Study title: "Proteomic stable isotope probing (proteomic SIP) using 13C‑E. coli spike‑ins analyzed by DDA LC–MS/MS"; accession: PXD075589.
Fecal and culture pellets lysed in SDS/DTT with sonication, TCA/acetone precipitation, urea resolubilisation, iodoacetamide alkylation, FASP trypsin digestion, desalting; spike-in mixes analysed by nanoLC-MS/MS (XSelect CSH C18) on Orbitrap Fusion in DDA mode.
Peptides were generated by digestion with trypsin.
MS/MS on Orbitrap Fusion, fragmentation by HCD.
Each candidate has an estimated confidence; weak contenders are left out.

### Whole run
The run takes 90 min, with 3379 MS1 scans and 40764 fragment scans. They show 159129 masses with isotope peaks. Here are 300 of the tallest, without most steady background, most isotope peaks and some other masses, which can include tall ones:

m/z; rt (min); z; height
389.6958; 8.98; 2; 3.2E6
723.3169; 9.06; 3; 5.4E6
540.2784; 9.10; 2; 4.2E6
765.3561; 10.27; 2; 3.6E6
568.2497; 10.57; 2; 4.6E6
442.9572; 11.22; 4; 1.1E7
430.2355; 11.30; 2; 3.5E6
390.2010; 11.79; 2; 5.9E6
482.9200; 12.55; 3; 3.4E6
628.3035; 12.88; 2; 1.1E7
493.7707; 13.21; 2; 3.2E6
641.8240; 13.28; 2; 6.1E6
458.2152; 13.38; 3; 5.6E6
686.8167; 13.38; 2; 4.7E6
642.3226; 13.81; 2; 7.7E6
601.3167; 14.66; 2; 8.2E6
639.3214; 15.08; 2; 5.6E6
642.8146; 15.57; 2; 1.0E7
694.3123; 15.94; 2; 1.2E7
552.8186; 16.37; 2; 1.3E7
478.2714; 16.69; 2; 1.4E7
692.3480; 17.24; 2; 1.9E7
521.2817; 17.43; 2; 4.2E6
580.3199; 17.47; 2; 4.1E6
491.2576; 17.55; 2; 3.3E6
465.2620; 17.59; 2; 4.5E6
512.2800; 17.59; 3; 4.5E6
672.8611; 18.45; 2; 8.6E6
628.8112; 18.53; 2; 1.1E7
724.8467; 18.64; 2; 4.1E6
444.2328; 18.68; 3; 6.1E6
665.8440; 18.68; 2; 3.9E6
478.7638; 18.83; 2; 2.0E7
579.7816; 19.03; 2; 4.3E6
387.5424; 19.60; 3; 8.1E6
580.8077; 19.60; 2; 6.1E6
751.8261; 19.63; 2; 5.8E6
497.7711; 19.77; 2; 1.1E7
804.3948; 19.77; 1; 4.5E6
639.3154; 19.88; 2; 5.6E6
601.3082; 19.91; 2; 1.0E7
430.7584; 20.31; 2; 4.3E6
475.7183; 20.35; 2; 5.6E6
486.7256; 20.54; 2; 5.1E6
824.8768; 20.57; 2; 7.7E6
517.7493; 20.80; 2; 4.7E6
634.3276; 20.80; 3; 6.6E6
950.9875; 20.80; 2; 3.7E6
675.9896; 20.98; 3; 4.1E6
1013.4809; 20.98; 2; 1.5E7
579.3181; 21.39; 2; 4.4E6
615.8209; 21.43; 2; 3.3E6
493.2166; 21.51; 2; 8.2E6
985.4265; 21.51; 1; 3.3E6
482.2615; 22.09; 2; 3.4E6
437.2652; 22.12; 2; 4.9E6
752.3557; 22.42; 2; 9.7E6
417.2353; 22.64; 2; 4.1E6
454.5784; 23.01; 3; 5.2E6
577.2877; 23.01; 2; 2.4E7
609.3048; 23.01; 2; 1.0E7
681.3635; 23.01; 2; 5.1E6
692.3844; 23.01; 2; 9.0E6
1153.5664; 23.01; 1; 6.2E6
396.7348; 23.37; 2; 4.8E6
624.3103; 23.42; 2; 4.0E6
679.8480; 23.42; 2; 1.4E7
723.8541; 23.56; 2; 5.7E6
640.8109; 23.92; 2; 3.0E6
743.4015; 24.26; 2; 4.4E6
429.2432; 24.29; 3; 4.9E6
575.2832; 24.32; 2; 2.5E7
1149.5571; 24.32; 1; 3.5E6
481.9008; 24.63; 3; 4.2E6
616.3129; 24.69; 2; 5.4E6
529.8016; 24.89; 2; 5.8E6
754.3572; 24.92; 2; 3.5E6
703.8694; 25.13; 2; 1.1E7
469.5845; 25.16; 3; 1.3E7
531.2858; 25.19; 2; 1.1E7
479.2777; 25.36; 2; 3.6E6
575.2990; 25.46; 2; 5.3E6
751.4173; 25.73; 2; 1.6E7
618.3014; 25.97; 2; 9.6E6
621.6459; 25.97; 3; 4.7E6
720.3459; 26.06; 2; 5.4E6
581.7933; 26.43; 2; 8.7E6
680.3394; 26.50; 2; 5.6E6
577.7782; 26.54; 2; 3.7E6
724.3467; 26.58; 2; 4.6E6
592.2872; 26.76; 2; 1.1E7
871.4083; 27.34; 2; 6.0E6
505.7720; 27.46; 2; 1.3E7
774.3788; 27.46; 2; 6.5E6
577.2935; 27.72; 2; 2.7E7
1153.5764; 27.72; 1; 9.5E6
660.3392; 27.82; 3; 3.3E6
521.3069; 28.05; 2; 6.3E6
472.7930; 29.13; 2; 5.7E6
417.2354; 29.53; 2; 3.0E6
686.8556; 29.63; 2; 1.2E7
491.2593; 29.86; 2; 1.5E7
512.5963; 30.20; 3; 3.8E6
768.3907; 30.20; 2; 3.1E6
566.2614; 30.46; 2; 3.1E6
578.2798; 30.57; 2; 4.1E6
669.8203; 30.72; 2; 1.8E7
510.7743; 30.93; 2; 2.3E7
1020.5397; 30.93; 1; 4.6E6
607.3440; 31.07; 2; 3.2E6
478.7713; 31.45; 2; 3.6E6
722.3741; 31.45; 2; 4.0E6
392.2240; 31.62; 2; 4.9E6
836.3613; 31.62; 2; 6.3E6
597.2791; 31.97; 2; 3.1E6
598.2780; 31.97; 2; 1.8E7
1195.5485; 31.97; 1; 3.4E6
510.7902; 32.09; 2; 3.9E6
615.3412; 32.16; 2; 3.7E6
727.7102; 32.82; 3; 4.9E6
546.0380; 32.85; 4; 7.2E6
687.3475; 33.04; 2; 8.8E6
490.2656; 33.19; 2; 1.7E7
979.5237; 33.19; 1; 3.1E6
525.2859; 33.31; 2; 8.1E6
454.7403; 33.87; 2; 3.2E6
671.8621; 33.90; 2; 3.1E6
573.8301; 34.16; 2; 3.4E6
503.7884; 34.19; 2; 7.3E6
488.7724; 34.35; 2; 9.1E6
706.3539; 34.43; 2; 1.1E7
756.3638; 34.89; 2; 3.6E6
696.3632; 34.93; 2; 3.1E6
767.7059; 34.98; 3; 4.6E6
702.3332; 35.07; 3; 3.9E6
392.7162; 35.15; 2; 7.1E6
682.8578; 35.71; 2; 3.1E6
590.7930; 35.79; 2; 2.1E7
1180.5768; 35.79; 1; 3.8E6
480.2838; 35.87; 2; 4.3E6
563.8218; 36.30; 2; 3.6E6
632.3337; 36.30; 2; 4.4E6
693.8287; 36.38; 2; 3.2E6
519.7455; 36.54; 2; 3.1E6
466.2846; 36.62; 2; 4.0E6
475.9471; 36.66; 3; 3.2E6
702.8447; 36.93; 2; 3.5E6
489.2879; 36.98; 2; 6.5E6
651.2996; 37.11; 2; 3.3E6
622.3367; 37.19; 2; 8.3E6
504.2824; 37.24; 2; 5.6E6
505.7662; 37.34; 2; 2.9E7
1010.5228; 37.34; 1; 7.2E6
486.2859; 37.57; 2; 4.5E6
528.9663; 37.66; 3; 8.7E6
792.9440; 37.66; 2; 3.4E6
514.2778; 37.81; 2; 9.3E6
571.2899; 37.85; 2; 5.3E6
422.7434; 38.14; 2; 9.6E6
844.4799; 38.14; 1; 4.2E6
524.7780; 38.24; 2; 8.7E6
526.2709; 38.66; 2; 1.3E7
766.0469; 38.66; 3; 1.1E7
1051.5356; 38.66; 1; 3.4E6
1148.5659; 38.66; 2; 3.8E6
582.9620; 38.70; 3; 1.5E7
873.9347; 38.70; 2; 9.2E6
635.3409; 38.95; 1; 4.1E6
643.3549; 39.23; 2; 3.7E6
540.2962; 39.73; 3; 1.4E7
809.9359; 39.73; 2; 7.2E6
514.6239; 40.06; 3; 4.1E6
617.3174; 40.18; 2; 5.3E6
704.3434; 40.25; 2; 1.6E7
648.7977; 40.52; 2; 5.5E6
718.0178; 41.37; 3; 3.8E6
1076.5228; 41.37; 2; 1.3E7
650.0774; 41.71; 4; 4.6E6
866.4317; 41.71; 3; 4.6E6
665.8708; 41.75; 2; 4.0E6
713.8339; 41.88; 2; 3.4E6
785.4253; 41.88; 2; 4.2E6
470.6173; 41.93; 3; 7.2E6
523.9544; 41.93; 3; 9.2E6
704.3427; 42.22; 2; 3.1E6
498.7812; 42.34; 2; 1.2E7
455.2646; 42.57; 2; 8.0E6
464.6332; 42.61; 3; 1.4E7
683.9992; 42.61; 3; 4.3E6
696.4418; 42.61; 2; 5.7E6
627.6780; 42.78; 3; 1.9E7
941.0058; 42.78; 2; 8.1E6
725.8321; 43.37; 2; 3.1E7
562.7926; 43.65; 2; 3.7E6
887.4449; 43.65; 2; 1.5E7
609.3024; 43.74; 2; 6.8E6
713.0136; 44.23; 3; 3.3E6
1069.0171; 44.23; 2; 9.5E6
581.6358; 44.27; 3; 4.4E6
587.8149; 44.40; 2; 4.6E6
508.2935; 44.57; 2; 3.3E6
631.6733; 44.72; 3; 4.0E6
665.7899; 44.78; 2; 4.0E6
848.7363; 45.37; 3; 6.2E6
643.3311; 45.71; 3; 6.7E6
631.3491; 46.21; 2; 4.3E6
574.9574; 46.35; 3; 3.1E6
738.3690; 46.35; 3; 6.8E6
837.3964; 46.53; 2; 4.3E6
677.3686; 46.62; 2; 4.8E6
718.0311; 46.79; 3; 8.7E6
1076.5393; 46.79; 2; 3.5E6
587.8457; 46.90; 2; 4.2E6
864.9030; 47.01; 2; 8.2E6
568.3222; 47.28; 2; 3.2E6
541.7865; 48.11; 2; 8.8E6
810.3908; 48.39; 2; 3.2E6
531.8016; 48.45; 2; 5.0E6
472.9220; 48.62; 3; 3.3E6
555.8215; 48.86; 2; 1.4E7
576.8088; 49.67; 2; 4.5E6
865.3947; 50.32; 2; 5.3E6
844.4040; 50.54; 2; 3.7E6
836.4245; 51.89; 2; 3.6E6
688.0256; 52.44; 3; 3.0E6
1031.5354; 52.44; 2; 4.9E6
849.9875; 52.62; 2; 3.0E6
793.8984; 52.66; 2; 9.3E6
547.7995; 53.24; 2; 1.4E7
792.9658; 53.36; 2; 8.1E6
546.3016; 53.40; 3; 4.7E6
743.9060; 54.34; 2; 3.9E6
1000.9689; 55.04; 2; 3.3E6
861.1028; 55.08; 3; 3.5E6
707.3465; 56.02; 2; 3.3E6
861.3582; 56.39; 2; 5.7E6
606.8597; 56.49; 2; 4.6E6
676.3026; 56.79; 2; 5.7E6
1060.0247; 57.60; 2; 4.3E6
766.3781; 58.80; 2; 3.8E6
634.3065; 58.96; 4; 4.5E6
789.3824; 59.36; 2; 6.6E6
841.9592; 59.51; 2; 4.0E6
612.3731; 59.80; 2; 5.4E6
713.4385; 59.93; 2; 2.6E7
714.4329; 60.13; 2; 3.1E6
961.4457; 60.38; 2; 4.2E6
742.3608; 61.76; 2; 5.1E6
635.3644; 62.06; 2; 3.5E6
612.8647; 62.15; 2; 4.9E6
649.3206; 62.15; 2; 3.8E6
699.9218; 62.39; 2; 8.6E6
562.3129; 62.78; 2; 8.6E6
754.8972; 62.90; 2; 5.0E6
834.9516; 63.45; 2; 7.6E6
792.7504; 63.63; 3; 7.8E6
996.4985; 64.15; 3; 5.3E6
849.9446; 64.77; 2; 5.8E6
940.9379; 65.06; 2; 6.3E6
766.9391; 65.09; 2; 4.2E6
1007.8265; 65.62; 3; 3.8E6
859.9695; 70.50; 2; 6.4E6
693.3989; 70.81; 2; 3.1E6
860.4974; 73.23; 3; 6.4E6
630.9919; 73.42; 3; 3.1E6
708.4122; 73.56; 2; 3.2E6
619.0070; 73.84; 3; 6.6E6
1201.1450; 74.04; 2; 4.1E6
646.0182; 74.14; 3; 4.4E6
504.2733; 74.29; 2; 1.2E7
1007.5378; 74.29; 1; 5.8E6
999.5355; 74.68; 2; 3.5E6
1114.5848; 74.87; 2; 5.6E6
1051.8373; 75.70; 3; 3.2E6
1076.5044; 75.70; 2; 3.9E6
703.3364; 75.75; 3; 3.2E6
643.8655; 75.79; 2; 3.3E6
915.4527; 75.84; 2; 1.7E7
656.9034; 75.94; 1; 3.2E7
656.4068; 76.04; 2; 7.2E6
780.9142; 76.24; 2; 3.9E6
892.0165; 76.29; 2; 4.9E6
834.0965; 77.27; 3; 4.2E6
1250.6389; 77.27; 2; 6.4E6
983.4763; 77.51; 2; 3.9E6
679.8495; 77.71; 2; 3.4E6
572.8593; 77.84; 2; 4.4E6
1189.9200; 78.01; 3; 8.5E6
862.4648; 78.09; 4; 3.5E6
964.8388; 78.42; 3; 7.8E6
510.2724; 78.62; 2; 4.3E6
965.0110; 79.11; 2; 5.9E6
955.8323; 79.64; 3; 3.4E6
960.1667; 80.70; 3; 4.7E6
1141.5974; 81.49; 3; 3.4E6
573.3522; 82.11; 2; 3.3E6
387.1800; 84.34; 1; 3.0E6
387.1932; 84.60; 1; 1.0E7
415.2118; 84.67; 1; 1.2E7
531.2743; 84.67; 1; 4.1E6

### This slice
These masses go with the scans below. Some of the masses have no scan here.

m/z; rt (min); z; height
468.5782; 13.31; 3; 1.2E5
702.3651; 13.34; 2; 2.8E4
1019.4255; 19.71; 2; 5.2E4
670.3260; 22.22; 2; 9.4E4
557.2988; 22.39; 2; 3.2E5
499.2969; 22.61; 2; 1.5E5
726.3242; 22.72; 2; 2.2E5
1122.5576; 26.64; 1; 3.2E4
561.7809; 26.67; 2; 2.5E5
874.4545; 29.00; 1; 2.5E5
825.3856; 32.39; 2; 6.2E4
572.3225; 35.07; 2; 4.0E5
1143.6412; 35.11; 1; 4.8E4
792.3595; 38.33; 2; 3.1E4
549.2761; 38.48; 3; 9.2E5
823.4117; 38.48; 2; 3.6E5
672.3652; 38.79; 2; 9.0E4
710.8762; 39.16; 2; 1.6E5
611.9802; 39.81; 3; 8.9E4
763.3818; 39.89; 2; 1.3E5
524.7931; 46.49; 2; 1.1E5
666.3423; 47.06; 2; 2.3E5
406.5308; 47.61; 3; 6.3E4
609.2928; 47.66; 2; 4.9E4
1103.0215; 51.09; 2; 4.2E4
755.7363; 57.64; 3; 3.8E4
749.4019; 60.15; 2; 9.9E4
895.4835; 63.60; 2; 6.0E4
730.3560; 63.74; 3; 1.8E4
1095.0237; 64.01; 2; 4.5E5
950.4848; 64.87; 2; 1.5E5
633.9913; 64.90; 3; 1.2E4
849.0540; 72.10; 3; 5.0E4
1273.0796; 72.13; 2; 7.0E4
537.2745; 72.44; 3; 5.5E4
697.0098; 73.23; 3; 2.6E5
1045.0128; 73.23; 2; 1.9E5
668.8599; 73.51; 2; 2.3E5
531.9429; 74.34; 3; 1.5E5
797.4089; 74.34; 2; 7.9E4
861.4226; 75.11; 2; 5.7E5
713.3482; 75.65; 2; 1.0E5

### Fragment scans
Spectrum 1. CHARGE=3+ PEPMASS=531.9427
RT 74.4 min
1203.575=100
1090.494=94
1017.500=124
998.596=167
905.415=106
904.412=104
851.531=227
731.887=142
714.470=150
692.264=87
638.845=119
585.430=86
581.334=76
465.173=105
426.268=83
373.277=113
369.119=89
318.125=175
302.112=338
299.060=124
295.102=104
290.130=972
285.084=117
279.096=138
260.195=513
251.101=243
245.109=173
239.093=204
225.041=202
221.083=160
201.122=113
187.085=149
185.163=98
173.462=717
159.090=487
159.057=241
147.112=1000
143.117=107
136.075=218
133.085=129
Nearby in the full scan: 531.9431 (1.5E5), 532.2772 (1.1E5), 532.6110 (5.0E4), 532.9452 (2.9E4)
Candidates:
1. MWDYFHEVLLIK: 99%
Assigned peaks: 147.112 is y1, 260.195 is y2, 373.277 is y3, 585.430 is y5, 714.470 is y6, 851.531 is y7, 426.268 is y7(2+), 998.596 is y8, 581.334 is y9(2+), 638.845 is y10(2+), 731.887 is y11(2+), 318.125 is b2, 290.130 is a2, 251.101 is internal DY-28, 279.096 is internal DY, 302.112 is internal WD, 465.173 is internal WDY, 136.075 is Y immonium, 159.090 is W immonium

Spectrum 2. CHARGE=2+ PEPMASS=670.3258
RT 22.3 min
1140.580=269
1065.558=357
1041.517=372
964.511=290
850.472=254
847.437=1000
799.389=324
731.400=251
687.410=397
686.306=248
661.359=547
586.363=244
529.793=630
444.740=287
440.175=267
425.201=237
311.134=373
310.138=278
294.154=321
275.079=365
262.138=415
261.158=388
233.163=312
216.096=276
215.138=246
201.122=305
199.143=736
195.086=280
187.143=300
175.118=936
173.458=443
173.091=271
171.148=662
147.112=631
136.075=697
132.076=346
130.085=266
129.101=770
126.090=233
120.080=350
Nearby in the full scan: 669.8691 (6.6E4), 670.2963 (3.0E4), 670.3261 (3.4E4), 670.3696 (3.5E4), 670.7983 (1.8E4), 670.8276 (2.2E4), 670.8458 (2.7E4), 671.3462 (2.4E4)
Candidates:
1. NC(cam)TNYTAQVIR: 99%
Assigned peaks: 175.118 is y1, 586.363 is y5, 687.410 is y6, 850.472 is y7, 964.511 is y8, 1065.558 is y9, 275.079 is b2, 136.075 is Y immonium

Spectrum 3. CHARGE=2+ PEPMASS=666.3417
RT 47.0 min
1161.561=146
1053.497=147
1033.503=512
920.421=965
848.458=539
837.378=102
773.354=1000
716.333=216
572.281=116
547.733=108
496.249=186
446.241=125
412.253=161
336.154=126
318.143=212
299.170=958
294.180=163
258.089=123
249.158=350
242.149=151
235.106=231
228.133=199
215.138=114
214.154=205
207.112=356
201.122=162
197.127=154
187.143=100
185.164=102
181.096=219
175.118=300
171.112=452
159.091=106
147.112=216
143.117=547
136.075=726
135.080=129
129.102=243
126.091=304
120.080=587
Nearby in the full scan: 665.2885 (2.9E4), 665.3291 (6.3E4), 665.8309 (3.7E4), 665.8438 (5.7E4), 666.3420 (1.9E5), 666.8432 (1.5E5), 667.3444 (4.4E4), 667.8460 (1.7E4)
Candidates:
1. AIQLMGGYGYTR isolated at M+2: 55%
Assigned peaks: 175.118 is y1, 496.249 is y4, 716.333 is y6, 773.354 is y7, 136.075 is Y immonium

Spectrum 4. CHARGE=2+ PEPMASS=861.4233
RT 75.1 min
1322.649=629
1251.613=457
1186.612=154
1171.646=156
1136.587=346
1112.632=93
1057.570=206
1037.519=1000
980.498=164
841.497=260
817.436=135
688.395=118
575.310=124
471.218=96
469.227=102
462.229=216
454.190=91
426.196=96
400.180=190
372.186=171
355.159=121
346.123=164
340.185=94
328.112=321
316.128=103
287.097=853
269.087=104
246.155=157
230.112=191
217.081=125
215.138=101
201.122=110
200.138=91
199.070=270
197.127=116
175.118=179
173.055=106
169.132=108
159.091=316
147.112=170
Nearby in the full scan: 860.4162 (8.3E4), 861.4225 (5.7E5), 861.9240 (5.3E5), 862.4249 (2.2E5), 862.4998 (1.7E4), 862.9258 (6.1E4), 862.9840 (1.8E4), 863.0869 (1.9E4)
Candidates:
1. DGNIADVGYELISEAR: 99%
Assigned peaks: 175.118 is y1, 246.155 is y2, 462.229 is y4, 575.310 is y5, 688.395 is y6, 817.436 is y7, 980.498 is y8, 1037.519 is y9, 1136.587 is y10, 1251.613 is y11, 1322.649 is y12, 173.055 is b2, 287.097 is b3, 400.180 is b4, 471.218 is b5, 269.087 is b3-18, 454.190 is b5-17, 372.186 is a4, 199.070 is internal SE-18, 201.122 is internal IS, 217.081 is internal SE

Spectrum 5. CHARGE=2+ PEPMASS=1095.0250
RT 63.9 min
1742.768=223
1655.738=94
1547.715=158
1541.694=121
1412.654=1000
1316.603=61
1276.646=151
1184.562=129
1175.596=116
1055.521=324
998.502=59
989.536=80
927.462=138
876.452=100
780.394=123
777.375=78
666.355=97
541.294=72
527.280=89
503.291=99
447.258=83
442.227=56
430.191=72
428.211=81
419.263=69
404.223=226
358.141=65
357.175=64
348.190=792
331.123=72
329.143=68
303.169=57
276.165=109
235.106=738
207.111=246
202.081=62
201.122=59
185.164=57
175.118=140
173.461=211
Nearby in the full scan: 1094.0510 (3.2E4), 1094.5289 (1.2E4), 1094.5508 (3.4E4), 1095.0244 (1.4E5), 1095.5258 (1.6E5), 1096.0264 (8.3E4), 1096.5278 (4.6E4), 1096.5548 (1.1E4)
Candidates:
1. AYLVSNEPMEGAFNYVQTR: 99%
Assigned peaks: 175.118 is y1, 276.165 is y2, 404.223 is y3, 503.291 is y4, 666.355 is y5, 780.394 is y6, 927.462 is y7, 998.502 is y8, 1055.521 is y9, 1184.562 is y10, 1412.654 is y12, 1541.694 is y13, 1655.738 is y14, 1742.768 is y15, 235.106 is b2, 348.190 is b3, 447.258 is b4, 777.375 is b7, 207.111 is a2, 419.263 is a4, 202.081 is internal SN, 331.123 is internal SNE, 358.141 is internal EPM, 430.191 is internal VSNE

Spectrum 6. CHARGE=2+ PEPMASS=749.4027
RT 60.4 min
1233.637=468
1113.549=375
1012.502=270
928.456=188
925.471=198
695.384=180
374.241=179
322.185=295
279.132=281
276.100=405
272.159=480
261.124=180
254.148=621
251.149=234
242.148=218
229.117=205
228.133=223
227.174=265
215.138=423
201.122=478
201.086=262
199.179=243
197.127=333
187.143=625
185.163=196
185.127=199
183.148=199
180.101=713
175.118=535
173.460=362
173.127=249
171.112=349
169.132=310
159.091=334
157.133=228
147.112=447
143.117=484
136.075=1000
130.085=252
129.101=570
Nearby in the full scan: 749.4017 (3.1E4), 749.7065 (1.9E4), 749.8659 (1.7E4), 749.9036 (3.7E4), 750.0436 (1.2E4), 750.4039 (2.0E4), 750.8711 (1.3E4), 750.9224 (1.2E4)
Candidates:
1. GITITSAATTTFWK: 90%
Assigned peaks: 147.112 is y1, 925.471 is y8, 1012.502 is y9, 1113.549 is y10, 171.112 is b2, 272.159 is b3, 129.101 is y1-18, 130.085 is y1-17, 254.148 is b3-18, 143.117 is a2, 159.091 is W immonium

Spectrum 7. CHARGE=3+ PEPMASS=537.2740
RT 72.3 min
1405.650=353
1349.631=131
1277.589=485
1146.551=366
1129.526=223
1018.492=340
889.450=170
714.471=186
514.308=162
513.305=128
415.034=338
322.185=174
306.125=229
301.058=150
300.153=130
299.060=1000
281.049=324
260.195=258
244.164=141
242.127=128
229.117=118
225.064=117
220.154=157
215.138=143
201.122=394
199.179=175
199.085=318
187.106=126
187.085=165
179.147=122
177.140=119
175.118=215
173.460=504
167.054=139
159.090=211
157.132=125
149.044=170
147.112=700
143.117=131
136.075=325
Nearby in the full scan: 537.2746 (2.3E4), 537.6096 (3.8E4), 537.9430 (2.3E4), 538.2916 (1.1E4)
Against scan 1, this peptide measures about 15.99 Da heavier. Shared peaks include that scan's y1, y2 and y6.
Candidates:
1. M(ox)WDYFHEVLLIK: 85%
Assigned peaks: 147.112 is y1, 260.195 is y2, 714.471 is y6, 306.125 is a2, 136.075 is Y immonium, 159.090 is W immonium

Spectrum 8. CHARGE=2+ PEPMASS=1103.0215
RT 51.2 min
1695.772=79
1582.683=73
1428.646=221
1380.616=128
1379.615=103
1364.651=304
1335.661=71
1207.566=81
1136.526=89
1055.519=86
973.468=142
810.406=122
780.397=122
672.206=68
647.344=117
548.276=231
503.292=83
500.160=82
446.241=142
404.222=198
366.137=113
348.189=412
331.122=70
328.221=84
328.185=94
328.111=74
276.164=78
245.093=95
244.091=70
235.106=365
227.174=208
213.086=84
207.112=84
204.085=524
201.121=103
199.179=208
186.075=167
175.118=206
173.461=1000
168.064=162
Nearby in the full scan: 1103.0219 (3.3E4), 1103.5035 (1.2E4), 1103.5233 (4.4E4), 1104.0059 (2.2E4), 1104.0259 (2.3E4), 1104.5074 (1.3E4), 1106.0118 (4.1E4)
Compared with scan 5, the neutral mass is about 15.99 Da heavier. Recurring here: scan 5's b2, b3, y1, y2, y3, y4, y6 and y9. Shifted by that mass: scan 5's y12 to 1428.646.
Candidates:
1. AYLVSNEPM(ox)EGAFNYVQTR: 99%
Assigned peaks: 175.118 is y1, 276.164 is y2, 404.222 is y3, 503.292 is y4, 780.397 is y6, 1055.519 is y9, 1428.646 is y12, 235.106 is b2, 348.189 is b3, 1364.651 is y12-64, 207.112 is a2, 331.122 is internal SNE

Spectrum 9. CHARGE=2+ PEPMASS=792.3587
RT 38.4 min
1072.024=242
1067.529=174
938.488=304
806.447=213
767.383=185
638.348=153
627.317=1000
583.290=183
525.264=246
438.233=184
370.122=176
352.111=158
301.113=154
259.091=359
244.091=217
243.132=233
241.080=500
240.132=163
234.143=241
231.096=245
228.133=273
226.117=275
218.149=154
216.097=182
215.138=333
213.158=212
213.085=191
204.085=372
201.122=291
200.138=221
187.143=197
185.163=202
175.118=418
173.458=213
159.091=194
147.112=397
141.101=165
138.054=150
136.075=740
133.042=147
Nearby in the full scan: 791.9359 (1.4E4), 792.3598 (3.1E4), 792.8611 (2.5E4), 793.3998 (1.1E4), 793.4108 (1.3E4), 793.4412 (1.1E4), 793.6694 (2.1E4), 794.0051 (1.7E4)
Candidates:
1. EEEEEGGSVLSGFSK: 99%
Assigned peaks: 147.112 is y1, 234.143 is y2, 438.233 is y4, 525.264 is y5, 638.348 is y6, 938.488 is y10, 1067.529 is y11, 259.091 is b2, 241.080 is b2-18, 370.122 is b3-18, 231.096 is a2, 244.091 is internal EGG

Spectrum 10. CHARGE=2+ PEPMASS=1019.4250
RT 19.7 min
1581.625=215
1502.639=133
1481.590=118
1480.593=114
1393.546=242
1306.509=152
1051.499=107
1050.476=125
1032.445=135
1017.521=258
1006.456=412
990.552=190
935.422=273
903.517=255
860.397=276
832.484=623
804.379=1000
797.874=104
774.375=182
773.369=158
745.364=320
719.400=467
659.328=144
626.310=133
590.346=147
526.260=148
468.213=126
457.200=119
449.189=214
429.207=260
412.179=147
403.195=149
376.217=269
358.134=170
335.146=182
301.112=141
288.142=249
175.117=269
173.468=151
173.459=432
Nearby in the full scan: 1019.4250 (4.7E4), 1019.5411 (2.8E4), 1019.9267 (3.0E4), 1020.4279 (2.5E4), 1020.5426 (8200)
Candidates:
1. AGGDGVTSSC(cam)NGDSGGPLNC(cam)R: 99%
Assigned peaks: 175.117 is y1, 335.146 is y2, 449.189 is y3, 659.328 is y5, 773.369 is y7, 860.397 is y8, 1032.445 is y10, 1306.509 is y12, 1393.546 is y13, 1581.625 is y15, 301.112 is b4, 358.134 is b5, 457.200 is b6, 429.207 is a6

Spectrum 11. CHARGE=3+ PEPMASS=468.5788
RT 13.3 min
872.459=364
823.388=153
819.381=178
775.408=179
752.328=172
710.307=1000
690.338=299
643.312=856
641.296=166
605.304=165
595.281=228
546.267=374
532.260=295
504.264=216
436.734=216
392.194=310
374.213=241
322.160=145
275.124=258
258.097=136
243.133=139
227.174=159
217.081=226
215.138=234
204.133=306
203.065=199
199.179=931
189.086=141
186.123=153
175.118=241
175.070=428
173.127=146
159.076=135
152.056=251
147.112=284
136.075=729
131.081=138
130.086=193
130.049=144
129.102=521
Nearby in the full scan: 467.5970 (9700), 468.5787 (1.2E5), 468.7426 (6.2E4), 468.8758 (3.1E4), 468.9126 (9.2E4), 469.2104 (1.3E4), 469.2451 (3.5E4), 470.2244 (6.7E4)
Candidates:
1. GTVHHPGLNVGMGK: 99%
Assigned peaks: 147.112 is y1, 204.133 is y2, 392.194 is y4, 605.304 is y6, 775.408 is y8, 872.459 is y9, 436.734 is y9(2+), 159.076 is b2, 532.260 is b5, 129.102 is y1-18, 130.086 is y1-17, 186.123 is y2-18, 131.081 is a2, 504.264 is a5

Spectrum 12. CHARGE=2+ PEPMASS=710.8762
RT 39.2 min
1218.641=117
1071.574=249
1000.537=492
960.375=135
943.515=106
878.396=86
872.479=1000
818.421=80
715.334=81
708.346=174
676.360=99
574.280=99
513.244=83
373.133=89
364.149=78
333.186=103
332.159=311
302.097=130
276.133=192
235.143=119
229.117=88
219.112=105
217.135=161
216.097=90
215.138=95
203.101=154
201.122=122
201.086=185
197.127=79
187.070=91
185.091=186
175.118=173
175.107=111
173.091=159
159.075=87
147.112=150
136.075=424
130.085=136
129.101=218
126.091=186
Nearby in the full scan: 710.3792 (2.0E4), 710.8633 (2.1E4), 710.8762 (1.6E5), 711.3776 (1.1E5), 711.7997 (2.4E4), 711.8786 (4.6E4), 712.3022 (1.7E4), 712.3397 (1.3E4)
Candidates:
1. TTFAGAPVTLEGTR: 99%
Assigned peaks: 175.118 is y1, 333.186 is y3, 676.360 is y6, 872.479 is y8, 943.515 is y9, 1000.537 is y10, 1071.574 is y11, 1218.641 is y12, 203.101 is b2, 185.091 is b2-18, 332.159 is b3-18, 175.107 is a2, 159.075 is internal GT, 187.070 is internal EG, 197.127 is internal PV, 201.122 is internal VT, 215.138 is internal TL, 219.112 is internal FA, 276.133 is internal FAG

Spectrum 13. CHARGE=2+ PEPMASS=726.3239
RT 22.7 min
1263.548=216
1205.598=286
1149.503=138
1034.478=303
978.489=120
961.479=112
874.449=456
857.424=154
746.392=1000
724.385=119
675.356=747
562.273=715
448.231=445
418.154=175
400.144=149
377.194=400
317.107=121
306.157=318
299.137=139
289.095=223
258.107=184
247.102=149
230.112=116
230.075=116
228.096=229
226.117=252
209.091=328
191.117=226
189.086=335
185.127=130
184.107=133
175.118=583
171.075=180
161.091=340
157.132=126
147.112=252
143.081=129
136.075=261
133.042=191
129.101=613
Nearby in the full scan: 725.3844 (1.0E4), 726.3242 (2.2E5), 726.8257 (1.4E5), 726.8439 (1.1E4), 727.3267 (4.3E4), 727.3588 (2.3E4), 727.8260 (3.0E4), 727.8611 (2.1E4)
Candidates:
1. TSGGDC(cam)QALNAAMR: 99%
Assigned peaks: 175.118 is y1, 306.157 is y2, 377.194 is y3, 448.231 is y4, 562.273 is y5, 675.356 is y6, 746.392 is y7, 874.449 is y8, 1034.478 is y9, 1149.503 is y10, 1263.548 is y12, 189.086 is b2, 418.154 is b5, 857.424 is y8-17, 171.075 is b2-18, 228.096 is b3-18, 400.144 is b5-18, 161.091 is a2, 143.081 is internal AA, 157.132 is internal AL-28, 185.127 is internal AL, 230.075 is internal GGD, 289.095 is internal C(cam)Q, 317.107 is internal SGGD, 133.042 is C(cam) immonium

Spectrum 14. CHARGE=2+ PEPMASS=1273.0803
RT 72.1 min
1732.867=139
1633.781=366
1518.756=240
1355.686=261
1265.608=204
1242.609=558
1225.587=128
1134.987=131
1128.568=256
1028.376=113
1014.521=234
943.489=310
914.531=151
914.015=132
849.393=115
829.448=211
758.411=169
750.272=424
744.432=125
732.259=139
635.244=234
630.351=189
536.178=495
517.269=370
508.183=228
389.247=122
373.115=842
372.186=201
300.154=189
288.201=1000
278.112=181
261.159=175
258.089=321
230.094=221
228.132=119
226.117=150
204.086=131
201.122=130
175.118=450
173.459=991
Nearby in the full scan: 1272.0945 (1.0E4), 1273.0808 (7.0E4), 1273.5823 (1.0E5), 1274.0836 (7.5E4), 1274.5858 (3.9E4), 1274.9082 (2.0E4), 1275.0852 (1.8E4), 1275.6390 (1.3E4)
Candidates:
1. YNPC(cam)DYVDYINNANAQINDLR: 99%
Assigned peaks: 175.118 is y1, 288.201 is y2, 517.269 is y4, 630.351 is y5, 758.411 is y6, 829.448 is y7, 943.489 is y8, 1014.521 is y9, 1128.568 is y10, 1242.609 is y11, 1355.686 is y12, 1518.756 is y13, 1633.781 is y14, 278.112 is b2, 1225.587 is y11-17, 228.132 is internal IN, 230.094 is internal PC(cam)-28, 258.089 is internal PC(cam), 373.115 is internal PC(cam)D, 536.178 is internal PC(cam)DY, 635.244 is internal PC(cam)DYV, 750.272 is internal PC(cam)DYVD

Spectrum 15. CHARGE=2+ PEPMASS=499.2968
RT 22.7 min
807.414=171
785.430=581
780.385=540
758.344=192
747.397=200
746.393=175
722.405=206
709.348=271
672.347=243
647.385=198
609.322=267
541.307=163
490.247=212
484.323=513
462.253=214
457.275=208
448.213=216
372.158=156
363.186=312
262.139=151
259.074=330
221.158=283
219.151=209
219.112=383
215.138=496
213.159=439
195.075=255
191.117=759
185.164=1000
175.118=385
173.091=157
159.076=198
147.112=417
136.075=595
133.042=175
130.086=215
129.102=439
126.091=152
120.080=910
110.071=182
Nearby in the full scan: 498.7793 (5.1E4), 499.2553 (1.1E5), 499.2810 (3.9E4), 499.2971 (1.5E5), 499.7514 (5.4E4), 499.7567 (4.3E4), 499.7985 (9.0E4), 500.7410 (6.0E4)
Candidates:
1. VILMSHLGK: 99%
Assigned peaks: 147.112 is y1, 541.307 is y5, 672.347 is y6, 785.430 is y7, 213.159 is b2, 129.102 is y1-18, 130.086 is y1-17, 185.164 is a2, 110.071 is H immonium

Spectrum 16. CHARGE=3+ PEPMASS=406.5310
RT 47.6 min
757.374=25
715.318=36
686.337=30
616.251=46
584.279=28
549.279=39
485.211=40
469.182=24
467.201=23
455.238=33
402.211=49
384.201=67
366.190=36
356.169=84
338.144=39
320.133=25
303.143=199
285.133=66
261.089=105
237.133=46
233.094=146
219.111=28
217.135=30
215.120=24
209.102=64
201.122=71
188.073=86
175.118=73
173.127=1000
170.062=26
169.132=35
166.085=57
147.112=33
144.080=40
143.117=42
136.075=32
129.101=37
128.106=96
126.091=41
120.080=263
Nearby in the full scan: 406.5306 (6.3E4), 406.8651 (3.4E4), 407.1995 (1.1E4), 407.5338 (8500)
Candidates:
1. SIMEAHFVHF: 99%
Assigned peaks: 166.085 is y1, 303.143 is y2, 402.211 is y3, 549.279 is y4, 686.337 is y5, 757.374 is y6, 201.122 is b2, 285.133 is y2-18, 384.201 is y3-18, 173.127 is a2, 209.102 is internal AH, 233.094 is internal ME-28, 237.133 is internal VH, 261.089 is internal ME, 320.133 is internal EAH-18, 338.144 is internal EAH, 356.169 is internal AHF, 455.238 is internal AHFV, 469.182 is internal MEAH, 485.211 is internal EAHF, 120.080 is F immonium

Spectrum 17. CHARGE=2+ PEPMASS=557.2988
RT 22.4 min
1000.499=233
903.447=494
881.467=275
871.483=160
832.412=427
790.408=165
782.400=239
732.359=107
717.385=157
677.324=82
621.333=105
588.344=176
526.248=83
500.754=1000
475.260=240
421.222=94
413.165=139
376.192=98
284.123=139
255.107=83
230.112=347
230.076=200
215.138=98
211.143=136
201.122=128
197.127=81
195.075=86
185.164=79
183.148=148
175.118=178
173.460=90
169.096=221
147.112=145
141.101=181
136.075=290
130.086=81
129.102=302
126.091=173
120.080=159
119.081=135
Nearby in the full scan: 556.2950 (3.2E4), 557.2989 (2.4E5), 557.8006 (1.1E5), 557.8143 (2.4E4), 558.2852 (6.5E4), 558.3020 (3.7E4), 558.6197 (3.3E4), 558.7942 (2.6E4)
Candidates:
1. IPADEIVNSR: 99%
Assigned peaks: 175.118 is y1, 376.192 is y3, 475.260 is y4, 588.344 is y5, 717.385 is y6, 832.412 is y7, 903.447 is y8, 1000.499 is y9, 500.754 is y9(2+), 211.143 is b2, 526.248 is b5, 183.148 is a2, 141.101 is internal PA-28, 169.096 is internal PA, 284.123 is internal PAD, 413.165 is internal PADE

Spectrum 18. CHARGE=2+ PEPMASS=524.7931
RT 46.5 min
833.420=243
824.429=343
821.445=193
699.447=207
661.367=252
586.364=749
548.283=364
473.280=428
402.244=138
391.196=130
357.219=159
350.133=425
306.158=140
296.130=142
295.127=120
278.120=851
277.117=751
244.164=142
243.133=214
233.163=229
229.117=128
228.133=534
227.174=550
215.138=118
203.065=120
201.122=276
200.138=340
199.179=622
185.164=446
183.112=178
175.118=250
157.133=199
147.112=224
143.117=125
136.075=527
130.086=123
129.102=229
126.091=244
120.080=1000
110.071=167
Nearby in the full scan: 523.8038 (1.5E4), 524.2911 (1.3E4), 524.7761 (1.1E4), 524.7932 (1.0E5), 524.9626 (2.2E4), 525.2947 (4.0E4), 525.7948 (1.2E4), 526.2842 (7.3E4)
Candidates:
1. SDFIIAINR: 99%
Assigned peaks: 175.118 is y1, 402.244 is y3, 473.280 is y4, 586.364 is y5, 699.447 is y6, 203.065 is b2, 350.133 is b3, 120.080 is F immonium

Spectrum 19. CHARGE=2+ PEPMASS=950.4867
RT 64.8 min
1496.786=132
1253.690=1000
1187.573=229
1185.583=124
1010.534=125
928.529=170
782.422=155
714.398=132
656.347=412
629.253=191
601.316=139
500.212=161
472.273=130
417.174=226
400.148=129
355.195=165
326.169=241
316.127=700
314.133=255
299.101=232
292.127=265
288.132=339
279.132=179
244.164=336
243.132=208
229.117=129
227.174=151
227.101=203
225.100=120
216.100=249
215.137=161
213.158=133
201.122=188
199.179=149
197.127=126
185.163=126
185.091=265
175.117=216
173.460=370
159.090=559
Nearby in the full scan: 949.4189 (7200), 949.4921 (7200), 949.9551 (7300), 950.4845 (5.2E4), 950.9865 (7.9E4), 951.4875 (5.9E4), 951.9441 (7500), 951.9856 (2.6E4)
Candidates:
1. WETTEPEVTILEVEPK: 99%
Assigned peaks: 244.164 is y2, 472.273 is y4, 601.316 is y5, 714.398 is y6, 928.529 is y8, 1253.690 is y11, 316.127 is b2, 417.174 is b3, 355.195 is y3-18, 500.212 is b4-18, 629.253 is b5-18, 288.132 is a2, 197.127 is internal TI-18, 199.179 is internal IL-28, 201.122 is internal VT, 215.137 is internal TI, 227.101 is internal EP, 227.174 is internal IL, 229.117 is internal EV, 243.132 is internal LE, 326.169 is internal PEV, 159.090 is W immonium

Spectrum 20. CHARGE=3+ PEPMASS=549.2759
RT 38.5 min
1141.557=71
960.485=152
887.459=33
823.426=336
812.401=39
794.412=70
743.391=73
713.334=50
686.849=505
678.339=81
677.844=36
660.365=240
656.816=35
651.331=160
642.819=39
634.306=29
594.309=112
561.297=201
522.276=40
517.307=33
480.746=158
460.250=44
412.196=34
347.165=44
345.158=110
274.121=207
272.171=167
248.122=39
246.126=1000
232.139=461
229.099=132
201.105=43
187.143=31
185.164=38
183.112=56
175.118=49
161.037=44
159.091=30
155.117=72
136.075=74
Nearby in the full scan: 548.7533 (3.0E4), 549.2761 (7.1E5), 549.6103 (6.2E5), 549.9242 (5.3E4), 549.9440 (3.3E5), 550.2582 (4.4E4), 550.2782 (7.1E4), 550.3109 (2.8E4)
Candidates:
1. C(cam)LANGGLHYVTLDGR: 99%
Assigned peaks: 175.118 is y1, 232.139 is y2, 347.165 is y3, 460.250 is y4, 561.297 is y5, 660.365 is y6, 823.426 is y7, 960.485 is y8, 480.746 is y8(2+), 594.309 is y11(2+), 651.331 is y12(2+), 686.849 is y13(2+), 743.391 is y14(2+), 274.121 is b2, 345.158 is b3, 412.196 is b8(2+), 642.819 is y12-17(2+), 677.844 is y13-18(2+), 678.339 is y13-17(2+), 246.126 is a2, 136.075 is Y immonium

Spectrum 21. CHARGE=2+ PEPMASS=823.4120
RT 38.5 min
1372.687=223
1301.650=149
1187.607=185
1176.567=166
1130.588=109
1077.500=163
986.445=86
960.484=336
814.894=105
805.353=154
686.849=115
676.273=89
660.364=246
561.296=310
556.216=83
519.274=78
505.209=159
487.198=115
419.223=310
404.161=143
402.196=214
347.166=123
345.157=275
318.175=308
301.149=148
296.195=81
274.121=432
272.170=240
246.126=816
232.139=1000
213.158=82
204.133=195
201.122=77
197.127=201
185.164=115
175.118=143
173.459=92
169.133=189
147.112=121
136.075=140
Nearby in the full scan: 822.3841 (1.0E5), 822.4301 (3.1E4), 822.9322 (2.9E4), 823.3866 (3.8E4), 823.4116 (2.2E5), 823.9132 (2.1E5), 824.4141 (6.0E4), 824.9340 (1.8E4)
Same neutral mass as scan 20, in a different charge state and at about the same time. Shared peaks include scan 20's b3, y1, y2, y3, y5, y6, y8 and y13(2+).
Candidates:
1. C(cam)LANGGLHYVTLDGR: 99%
Assigned peaks: 175.118 is y1, 232.139 is y2, 347.166 is y3, 561.296 is y5, 660.364 is y6, 960.484 is y8, 1130.588 is y10, 1187.607 is y11, 1301.650 is y12, 1372.687 is y13, 686.849 is y13(2+), 274.121 is b2, 345.157 is b3, 986.445 is b9, 556.216 is b6-17, 246.126 is a2, 814.894 is p-17(2+), 201.122 is internal VT, 136.075 is Y immonium

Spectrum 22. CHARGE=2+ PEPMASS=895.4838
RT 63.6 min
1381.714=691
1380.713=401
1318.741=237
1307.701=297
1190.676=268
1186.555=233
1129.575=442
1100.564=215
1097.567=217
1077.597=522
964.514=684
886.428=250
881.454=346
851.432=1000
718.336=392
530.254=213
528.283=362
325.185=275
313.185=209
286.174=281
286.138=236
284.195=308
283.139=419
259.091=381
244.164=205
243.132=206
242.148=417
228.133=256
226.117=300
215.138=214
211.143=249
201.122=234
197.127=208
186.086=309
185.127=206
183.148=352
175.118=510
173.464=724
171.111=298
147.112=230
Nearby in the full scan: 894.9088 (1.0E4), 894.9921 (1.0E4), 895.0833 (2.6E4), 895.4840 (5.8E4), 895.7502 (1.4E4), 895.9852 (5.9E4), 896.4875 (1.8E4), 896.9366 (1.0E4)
Candidates:
1. GQTGQQLLLGAYASLNR: 90%
Assigned peaks: 175.118 is y1, 851.432 is y8, 964.514 is y9, 1077.597 is y10, 1190.676 is y11, 1318.741 is y12, 186.086 is b2, 242.148 is internal LGA, 284.195 is internal LLG

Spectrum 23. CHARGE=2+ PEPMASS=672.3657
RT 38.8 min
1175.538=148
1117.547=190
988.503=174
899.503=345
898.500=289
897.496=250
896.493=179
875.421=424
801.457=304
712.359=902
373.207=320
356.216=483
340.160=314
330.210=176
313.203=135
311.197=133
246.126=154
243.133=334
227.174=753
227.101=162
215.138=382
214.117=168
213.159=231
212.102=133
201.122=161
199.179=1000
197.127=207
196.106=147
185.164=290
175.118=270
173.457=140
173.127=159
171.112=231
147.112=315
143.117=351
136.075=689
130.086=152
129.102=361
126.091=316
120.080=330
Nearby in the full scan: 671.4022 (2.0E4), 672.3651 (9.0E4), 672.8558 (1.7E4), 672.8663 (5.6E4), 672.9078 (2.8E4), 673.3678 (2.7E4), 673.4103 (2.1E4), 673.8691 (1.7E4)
Candidates:
1. LLELYPNQPEK: 99%
Assigned peaks: 147.112 is y1, 373.207 is y3, 712.359 is y6, 875.421 is y7, 988.503 is y8, 1117.547 is y9, 227.174 is b2, 356.216 is b3, 129.102 is y1-18, 130.086 is y1-17, 199.179 is a2, 212.102 is internal PN, 215.138 is internal LE-28, 227.101 is internal PE, 243.133 is internal LE, 340.160 is internal PNQ, 136.075 is Y immonium

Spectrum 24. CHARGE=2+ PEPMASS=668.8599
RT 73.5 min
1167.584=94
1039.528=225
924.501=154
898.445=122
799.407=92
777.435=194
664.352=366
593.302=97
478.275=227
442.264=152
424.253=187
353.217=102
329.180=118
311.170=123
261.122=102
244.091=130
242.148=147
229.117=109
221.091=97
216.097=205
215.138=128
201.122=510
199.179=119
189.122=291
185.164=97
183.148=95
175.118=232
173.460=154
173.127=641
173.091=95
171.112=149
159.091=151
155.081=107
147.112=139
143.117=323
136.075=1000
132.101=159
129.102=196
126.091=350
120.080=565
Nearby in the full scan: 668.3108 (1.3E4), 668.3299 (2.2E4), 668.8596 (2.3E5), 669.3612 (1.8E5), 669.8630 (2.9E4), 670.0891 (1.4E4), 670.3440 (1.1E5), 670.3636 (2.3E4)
Candidates:
1. SIIGAITNTNYGI: 80%
Assigned peaks: 132.101 is y1, 189.122 is y2, 201.122 is b2, 442.264 is b5, 171.112 is y2-18, 353.217 is b4-18, 424.253 is b5-18, 173.127 is a2, 242.148 is internal IGA, 311.170 is internal ITN-18, 329.180 is internal ITN, 136.075 is Y immonium

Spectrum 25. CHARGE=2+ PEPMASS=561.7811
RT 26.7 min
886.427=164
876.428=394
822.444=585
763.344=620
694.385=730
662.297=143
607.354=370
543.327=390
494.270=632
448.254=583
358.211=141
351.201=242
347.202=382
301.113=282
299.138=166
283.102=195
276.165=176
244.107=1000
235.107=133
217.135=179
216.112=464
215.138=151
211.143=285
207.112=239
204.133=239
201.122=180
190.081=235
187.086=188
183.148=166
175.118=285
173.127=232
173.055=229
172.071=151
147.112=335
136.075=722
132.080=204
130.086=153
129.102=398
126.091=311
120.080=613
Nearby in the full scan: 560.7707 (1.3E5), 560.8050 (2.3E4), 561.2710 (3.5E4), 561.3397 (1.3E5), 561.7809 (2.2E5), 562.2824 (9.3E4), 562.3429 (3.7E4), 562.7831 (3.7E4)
Candidates:
1. DGQQSLFATR: 99%
Assigned peaks: 175.118 is y1, 276.165 is y2, 347.202 is y3, 494.270 is y4, 607.354 is y5, 694.385 is y6, 822.444 is y7, 173.055 is b2, 301.113 is b3, 283.102 is b3-18, 120.080 is F immonium

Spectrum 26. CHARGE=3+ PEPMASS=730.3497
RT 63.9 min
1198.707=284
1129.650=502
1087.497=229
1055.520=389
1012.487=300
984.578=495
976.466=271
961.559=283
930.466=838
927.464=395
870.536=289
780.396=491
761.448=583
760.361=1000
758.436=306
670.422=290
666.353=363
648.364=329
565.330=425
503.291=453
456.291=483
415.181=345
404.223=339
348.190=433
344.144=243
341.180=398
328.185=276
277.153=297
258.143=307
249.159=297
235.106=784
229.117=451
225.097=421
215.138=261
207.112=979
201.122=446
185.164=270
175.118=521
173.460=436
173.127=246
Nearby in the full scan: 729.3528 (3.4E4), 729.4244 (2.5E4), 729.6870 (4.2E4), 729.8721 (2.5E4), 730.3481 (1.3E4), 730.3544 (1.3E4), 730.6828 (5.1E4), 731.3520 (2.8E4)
The same neutral mass as scan 5, in a different charge state and at about the same time. The peaks in common include scan 5's b3, y1, y3, y4, y5, y6, y7 and y9.
Candidates:
1. AYLVSNEPMEGAFNYVQTR: 99%
Assigned peaks: 175.118 is y1, 404.223 is y3, 503.291 is y4, 666.353 is y5, 780.396 is y6, 927.464 is y7, 1055.520 is y9, 235.106 is b2, 348.190 is b3, 207.112 is a2

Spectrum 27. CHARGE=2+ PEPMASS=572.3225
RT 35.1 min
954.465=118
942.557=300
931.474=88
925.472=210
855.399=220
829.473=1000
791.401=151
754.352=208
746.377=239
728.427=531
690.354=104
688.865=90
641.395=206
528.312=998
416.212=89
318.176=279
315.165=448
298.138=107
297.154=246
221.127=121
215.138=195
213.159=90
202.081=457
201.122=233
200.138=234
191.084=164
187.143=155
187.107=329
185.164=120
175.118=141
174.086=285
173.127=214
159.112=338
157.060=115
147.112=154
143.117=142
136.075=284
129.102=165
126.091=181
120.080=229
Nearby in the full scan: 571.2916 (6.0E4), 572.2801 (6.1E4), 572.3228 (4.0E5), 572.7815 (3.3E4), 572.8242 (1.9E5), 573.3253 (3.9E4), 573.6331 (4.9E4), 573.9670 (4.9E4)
Candidates:
1. NSLTSLPIGGGK: 99%
Assigned peaks: 147.112 is y1, 318.176 is y4, 528.312 is y6, 641.395 is y7, 728.427 is y8, 829.473 is y9, 942.557 is y10, 202.081 is b2, 315.165 is b3, 416.212 is b4, 129.102 is y1-18, 187.107 is y2-17, 297.154 is b3-18, 298.138 is b3-17, 174.086 is a2, 173.127 is internal SL-28, 187.143 is internal LT-28, 201.122 is internal SL, 215.138 is internal LT

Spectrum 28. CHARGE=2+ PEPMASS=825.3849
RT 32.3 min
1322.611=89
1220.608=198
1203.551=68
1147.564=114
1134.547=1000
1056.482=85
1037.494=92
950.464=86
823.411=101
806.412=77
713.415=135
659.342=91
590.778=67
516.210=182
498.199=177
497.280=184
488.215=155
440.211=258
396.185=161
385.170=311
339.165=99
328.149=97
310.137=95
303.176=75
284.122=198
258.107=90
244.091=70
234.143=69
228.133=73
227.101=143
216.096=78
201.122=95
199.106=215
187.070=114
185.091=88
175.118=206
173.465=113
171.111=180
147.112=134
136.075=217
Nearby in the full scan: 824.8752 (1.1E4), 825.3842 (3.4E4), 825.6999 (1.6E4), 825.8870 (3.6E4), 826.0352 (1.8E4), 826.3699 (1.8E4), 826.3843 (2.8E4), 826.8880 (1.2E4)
Candidates:
1. TPEGMPSGSFGPTTAGR: 99%
Assigned peaks: 175.118 is y1, 303.176 is y3, 659.342 is y7, 806.412 is y8, 950.464 is y10, 1037.494 is y11, 1134.547 is y12, 1322.611 is y14, 199.106 is b2, 328.149 is b3, 385.170 is b4, 516.210 is b5, 310.137 is b3-18, 498.199 is b5-18, 171.111 is a2, 488.215 is a5, 185.091 is internal PS, 187.070 is internal EG, 227.101 is internal PE, 284.122 is internal PEG

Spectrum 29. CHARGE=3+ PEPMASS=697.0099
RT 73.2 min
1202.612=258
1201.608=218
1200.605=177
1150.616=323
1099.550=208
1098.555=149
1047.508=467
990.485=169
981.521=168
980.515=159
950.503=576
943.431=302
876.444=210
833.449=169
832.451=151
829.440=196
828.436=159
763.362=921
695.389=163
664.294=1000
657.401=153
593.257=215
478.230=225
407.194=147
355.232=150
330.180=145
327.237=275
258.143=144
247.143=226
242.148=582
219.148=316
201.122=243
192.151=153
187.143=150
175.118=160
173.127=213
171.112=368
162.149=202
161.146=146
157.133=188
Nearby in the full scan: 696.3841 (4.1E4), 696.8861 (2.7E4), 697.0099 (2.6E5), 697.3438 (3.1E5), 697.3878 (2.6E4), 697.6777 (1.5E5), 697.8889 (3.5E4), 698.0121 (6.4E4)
Candidates:
1. VAAISAGDEEVGNLVADAMEK: 99%
Assigned peaks: 407.194 is y3, 478.230 is y4, 593.257 is y5, 664.294 is y6, 763.362 is y7, 876.444 is y8, 990.485 is y9, 1047.508 is y10, 171.112 is b2, 242.148 is b3, 355.232 is b4, 943.431 is b10, 258.143 is y2-18, 327.237 is a4, 173.127 is internal IS-28, 201.122 is internal IS

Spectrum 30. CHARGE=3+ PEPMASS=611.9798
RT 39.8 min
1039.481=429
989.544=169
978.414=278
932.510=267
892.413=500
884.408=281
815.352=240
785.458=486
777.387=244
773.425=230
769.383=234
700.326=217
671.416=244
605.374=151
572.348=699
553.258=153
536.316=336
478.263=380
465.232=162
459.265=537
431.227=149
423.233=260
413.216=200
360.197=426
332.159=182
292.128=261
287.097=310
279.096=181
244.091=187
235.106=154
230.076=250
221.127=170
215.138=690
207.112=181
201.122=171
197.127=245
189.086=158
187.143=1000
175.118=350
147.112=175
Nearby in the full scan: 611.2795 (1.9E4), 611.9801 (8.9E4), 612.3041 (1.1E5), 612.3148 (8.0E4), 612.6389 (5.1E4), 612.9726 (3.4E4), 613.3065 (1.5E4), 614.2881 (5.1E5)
Candidates: unknown

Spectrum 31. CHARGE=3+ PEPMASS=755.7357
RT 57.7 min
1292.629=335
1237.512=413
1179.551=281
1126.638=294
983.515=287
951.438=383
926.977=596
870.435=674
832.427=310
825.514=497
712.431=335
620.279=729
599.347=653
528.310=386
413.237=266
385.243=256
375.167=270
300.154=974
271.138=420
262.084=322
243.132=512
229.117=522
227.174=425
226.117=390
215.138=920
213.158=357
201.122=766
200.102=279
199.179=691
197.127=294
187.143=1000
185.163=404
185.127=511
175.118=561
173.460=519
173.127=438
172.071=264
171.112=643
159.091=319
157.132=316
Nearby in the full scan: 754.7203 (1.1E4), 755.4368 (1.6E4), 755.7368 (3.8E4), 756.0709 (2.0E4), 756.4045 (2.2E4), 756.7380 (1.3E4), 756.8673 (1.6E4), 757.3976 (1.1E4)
Candidates:
1. LGEIIDNDRPDC(cam)ILLGPQVK: 90%
Assigned peaks: 528.310 is y5, 870.435 is y15(2+), 926.977 is y16(2+), 983.515 is y17(2+), 171.112 is b2, 300.154 is b3, 413.237 is b4, 385.243 is a4

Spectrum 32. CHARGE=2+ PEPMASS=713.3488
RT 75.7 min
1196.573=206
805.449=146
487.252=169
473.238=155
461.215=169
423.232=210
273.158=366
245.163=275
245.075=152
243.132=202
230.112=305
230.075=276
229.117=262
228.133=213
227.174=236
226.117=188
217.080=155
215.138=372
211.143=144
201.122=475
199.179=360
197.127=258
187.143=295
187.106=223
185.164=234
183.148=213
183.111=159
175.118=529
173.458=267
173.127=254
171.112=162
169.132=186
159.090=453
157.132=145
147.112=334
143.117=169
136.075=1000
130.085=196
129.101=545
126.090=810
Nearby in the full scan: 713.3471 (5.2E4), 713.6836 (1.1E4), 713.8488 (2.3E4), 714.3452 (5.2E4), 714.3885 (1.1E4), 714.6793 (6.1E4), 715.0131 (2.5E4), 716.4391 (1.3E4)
Candidates:
1. TQMMEAIEAVFR: 90%
Assigned peaks: 175.118 is y1, 805.449 is y7, 1196.573 is y10, 230.112 is b2

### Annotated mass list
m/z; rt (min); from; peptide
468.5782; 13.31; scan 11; GTVHHPGLNVGMGK
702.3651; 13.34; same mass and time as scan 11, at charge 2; GTVHHPGLNVGMGK
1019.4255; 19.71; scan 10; AGGDGVTSSC(cam)NGDSGGPLNC(cam)R
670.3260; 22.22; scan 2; NC(cam)TNYTAQVIR
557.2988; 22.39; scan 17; IPADEIVNSR
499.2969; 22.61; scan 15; VILMSHLGK
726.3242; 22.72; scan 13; TSGGDC(cam)QALNAAMR
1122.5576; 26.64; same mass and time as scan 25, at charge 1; DGQQSLFATR
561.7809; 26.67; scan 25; DGQQSLFATR
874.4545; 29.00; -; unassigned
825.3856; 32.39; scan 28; TPEGMPSGSFGPTTAGR
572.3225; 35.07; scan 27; NSLTSLPIGGGK
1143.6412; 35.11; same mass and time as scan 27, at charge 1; NSLTSLPIGGGK
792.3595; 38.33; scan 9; EEEEEGGSVLSGFSK
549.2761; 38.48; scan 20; C(cam)LANGGLHYVTLDGR
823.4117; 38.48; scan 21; C(cam)LANGGLHYVTLDGR
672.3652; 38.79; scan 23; LLELYPNQPEK
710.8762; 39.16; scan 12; TTFAGAPVTLEGTR
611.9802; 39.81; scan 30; unassigned
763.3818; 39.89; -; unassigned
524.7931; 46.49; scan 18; SDFIIAINR
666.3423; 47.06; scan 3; AIQLMGGYGYTR isolated at M+2 (uncertain)
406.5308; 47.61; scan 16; SIMEAHFVHF
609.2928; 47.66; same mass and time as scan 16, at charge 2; SIMEAHFVHF
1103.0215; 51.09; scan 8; AYLVSNEPM(ox)EGAFNYVQTR
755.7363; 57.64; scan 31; LGEIIDNDRPDC(cam)ILLGPQVK
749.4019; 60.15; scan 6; GITITSAATTTFWK
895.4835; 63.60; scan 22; GQTGQQLLLGAYASLNR
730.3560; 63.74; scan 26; AYLVSNEPMEGAFNYVQTR
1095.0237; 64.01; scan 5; AYLVSNEPMEGAFNYVQTR
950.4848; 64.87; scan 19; WETTEPEVTILEVEPK
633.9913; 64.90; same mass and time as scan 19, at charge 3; WETTEPEVTILEVEPK
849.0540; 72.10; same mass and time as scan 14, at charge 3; YNPC(cam)DYVDYINNANAQINDLR
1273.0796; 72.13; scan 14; YNPC(cam)DYVDYINNANAQINDLR
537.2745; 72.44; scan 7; M(ox)WDYFHEVLLIK
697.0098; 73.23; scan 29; VAAISAGDEEVGNLVADAMEK
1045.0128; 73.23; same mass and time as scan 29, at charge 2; VAAISAGDEEVGNLVADAMEK
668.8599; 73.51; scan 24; SIIGAITNTNYGI (uncertain)
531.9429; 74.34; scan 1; MWDYFHEVLLIK
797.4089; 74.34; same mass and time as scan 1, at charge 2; MWDYFHEVLLIK
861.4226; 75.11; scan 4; DGNIADVGYELISEAR
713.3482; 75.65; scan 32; TQMMEAIEAVFR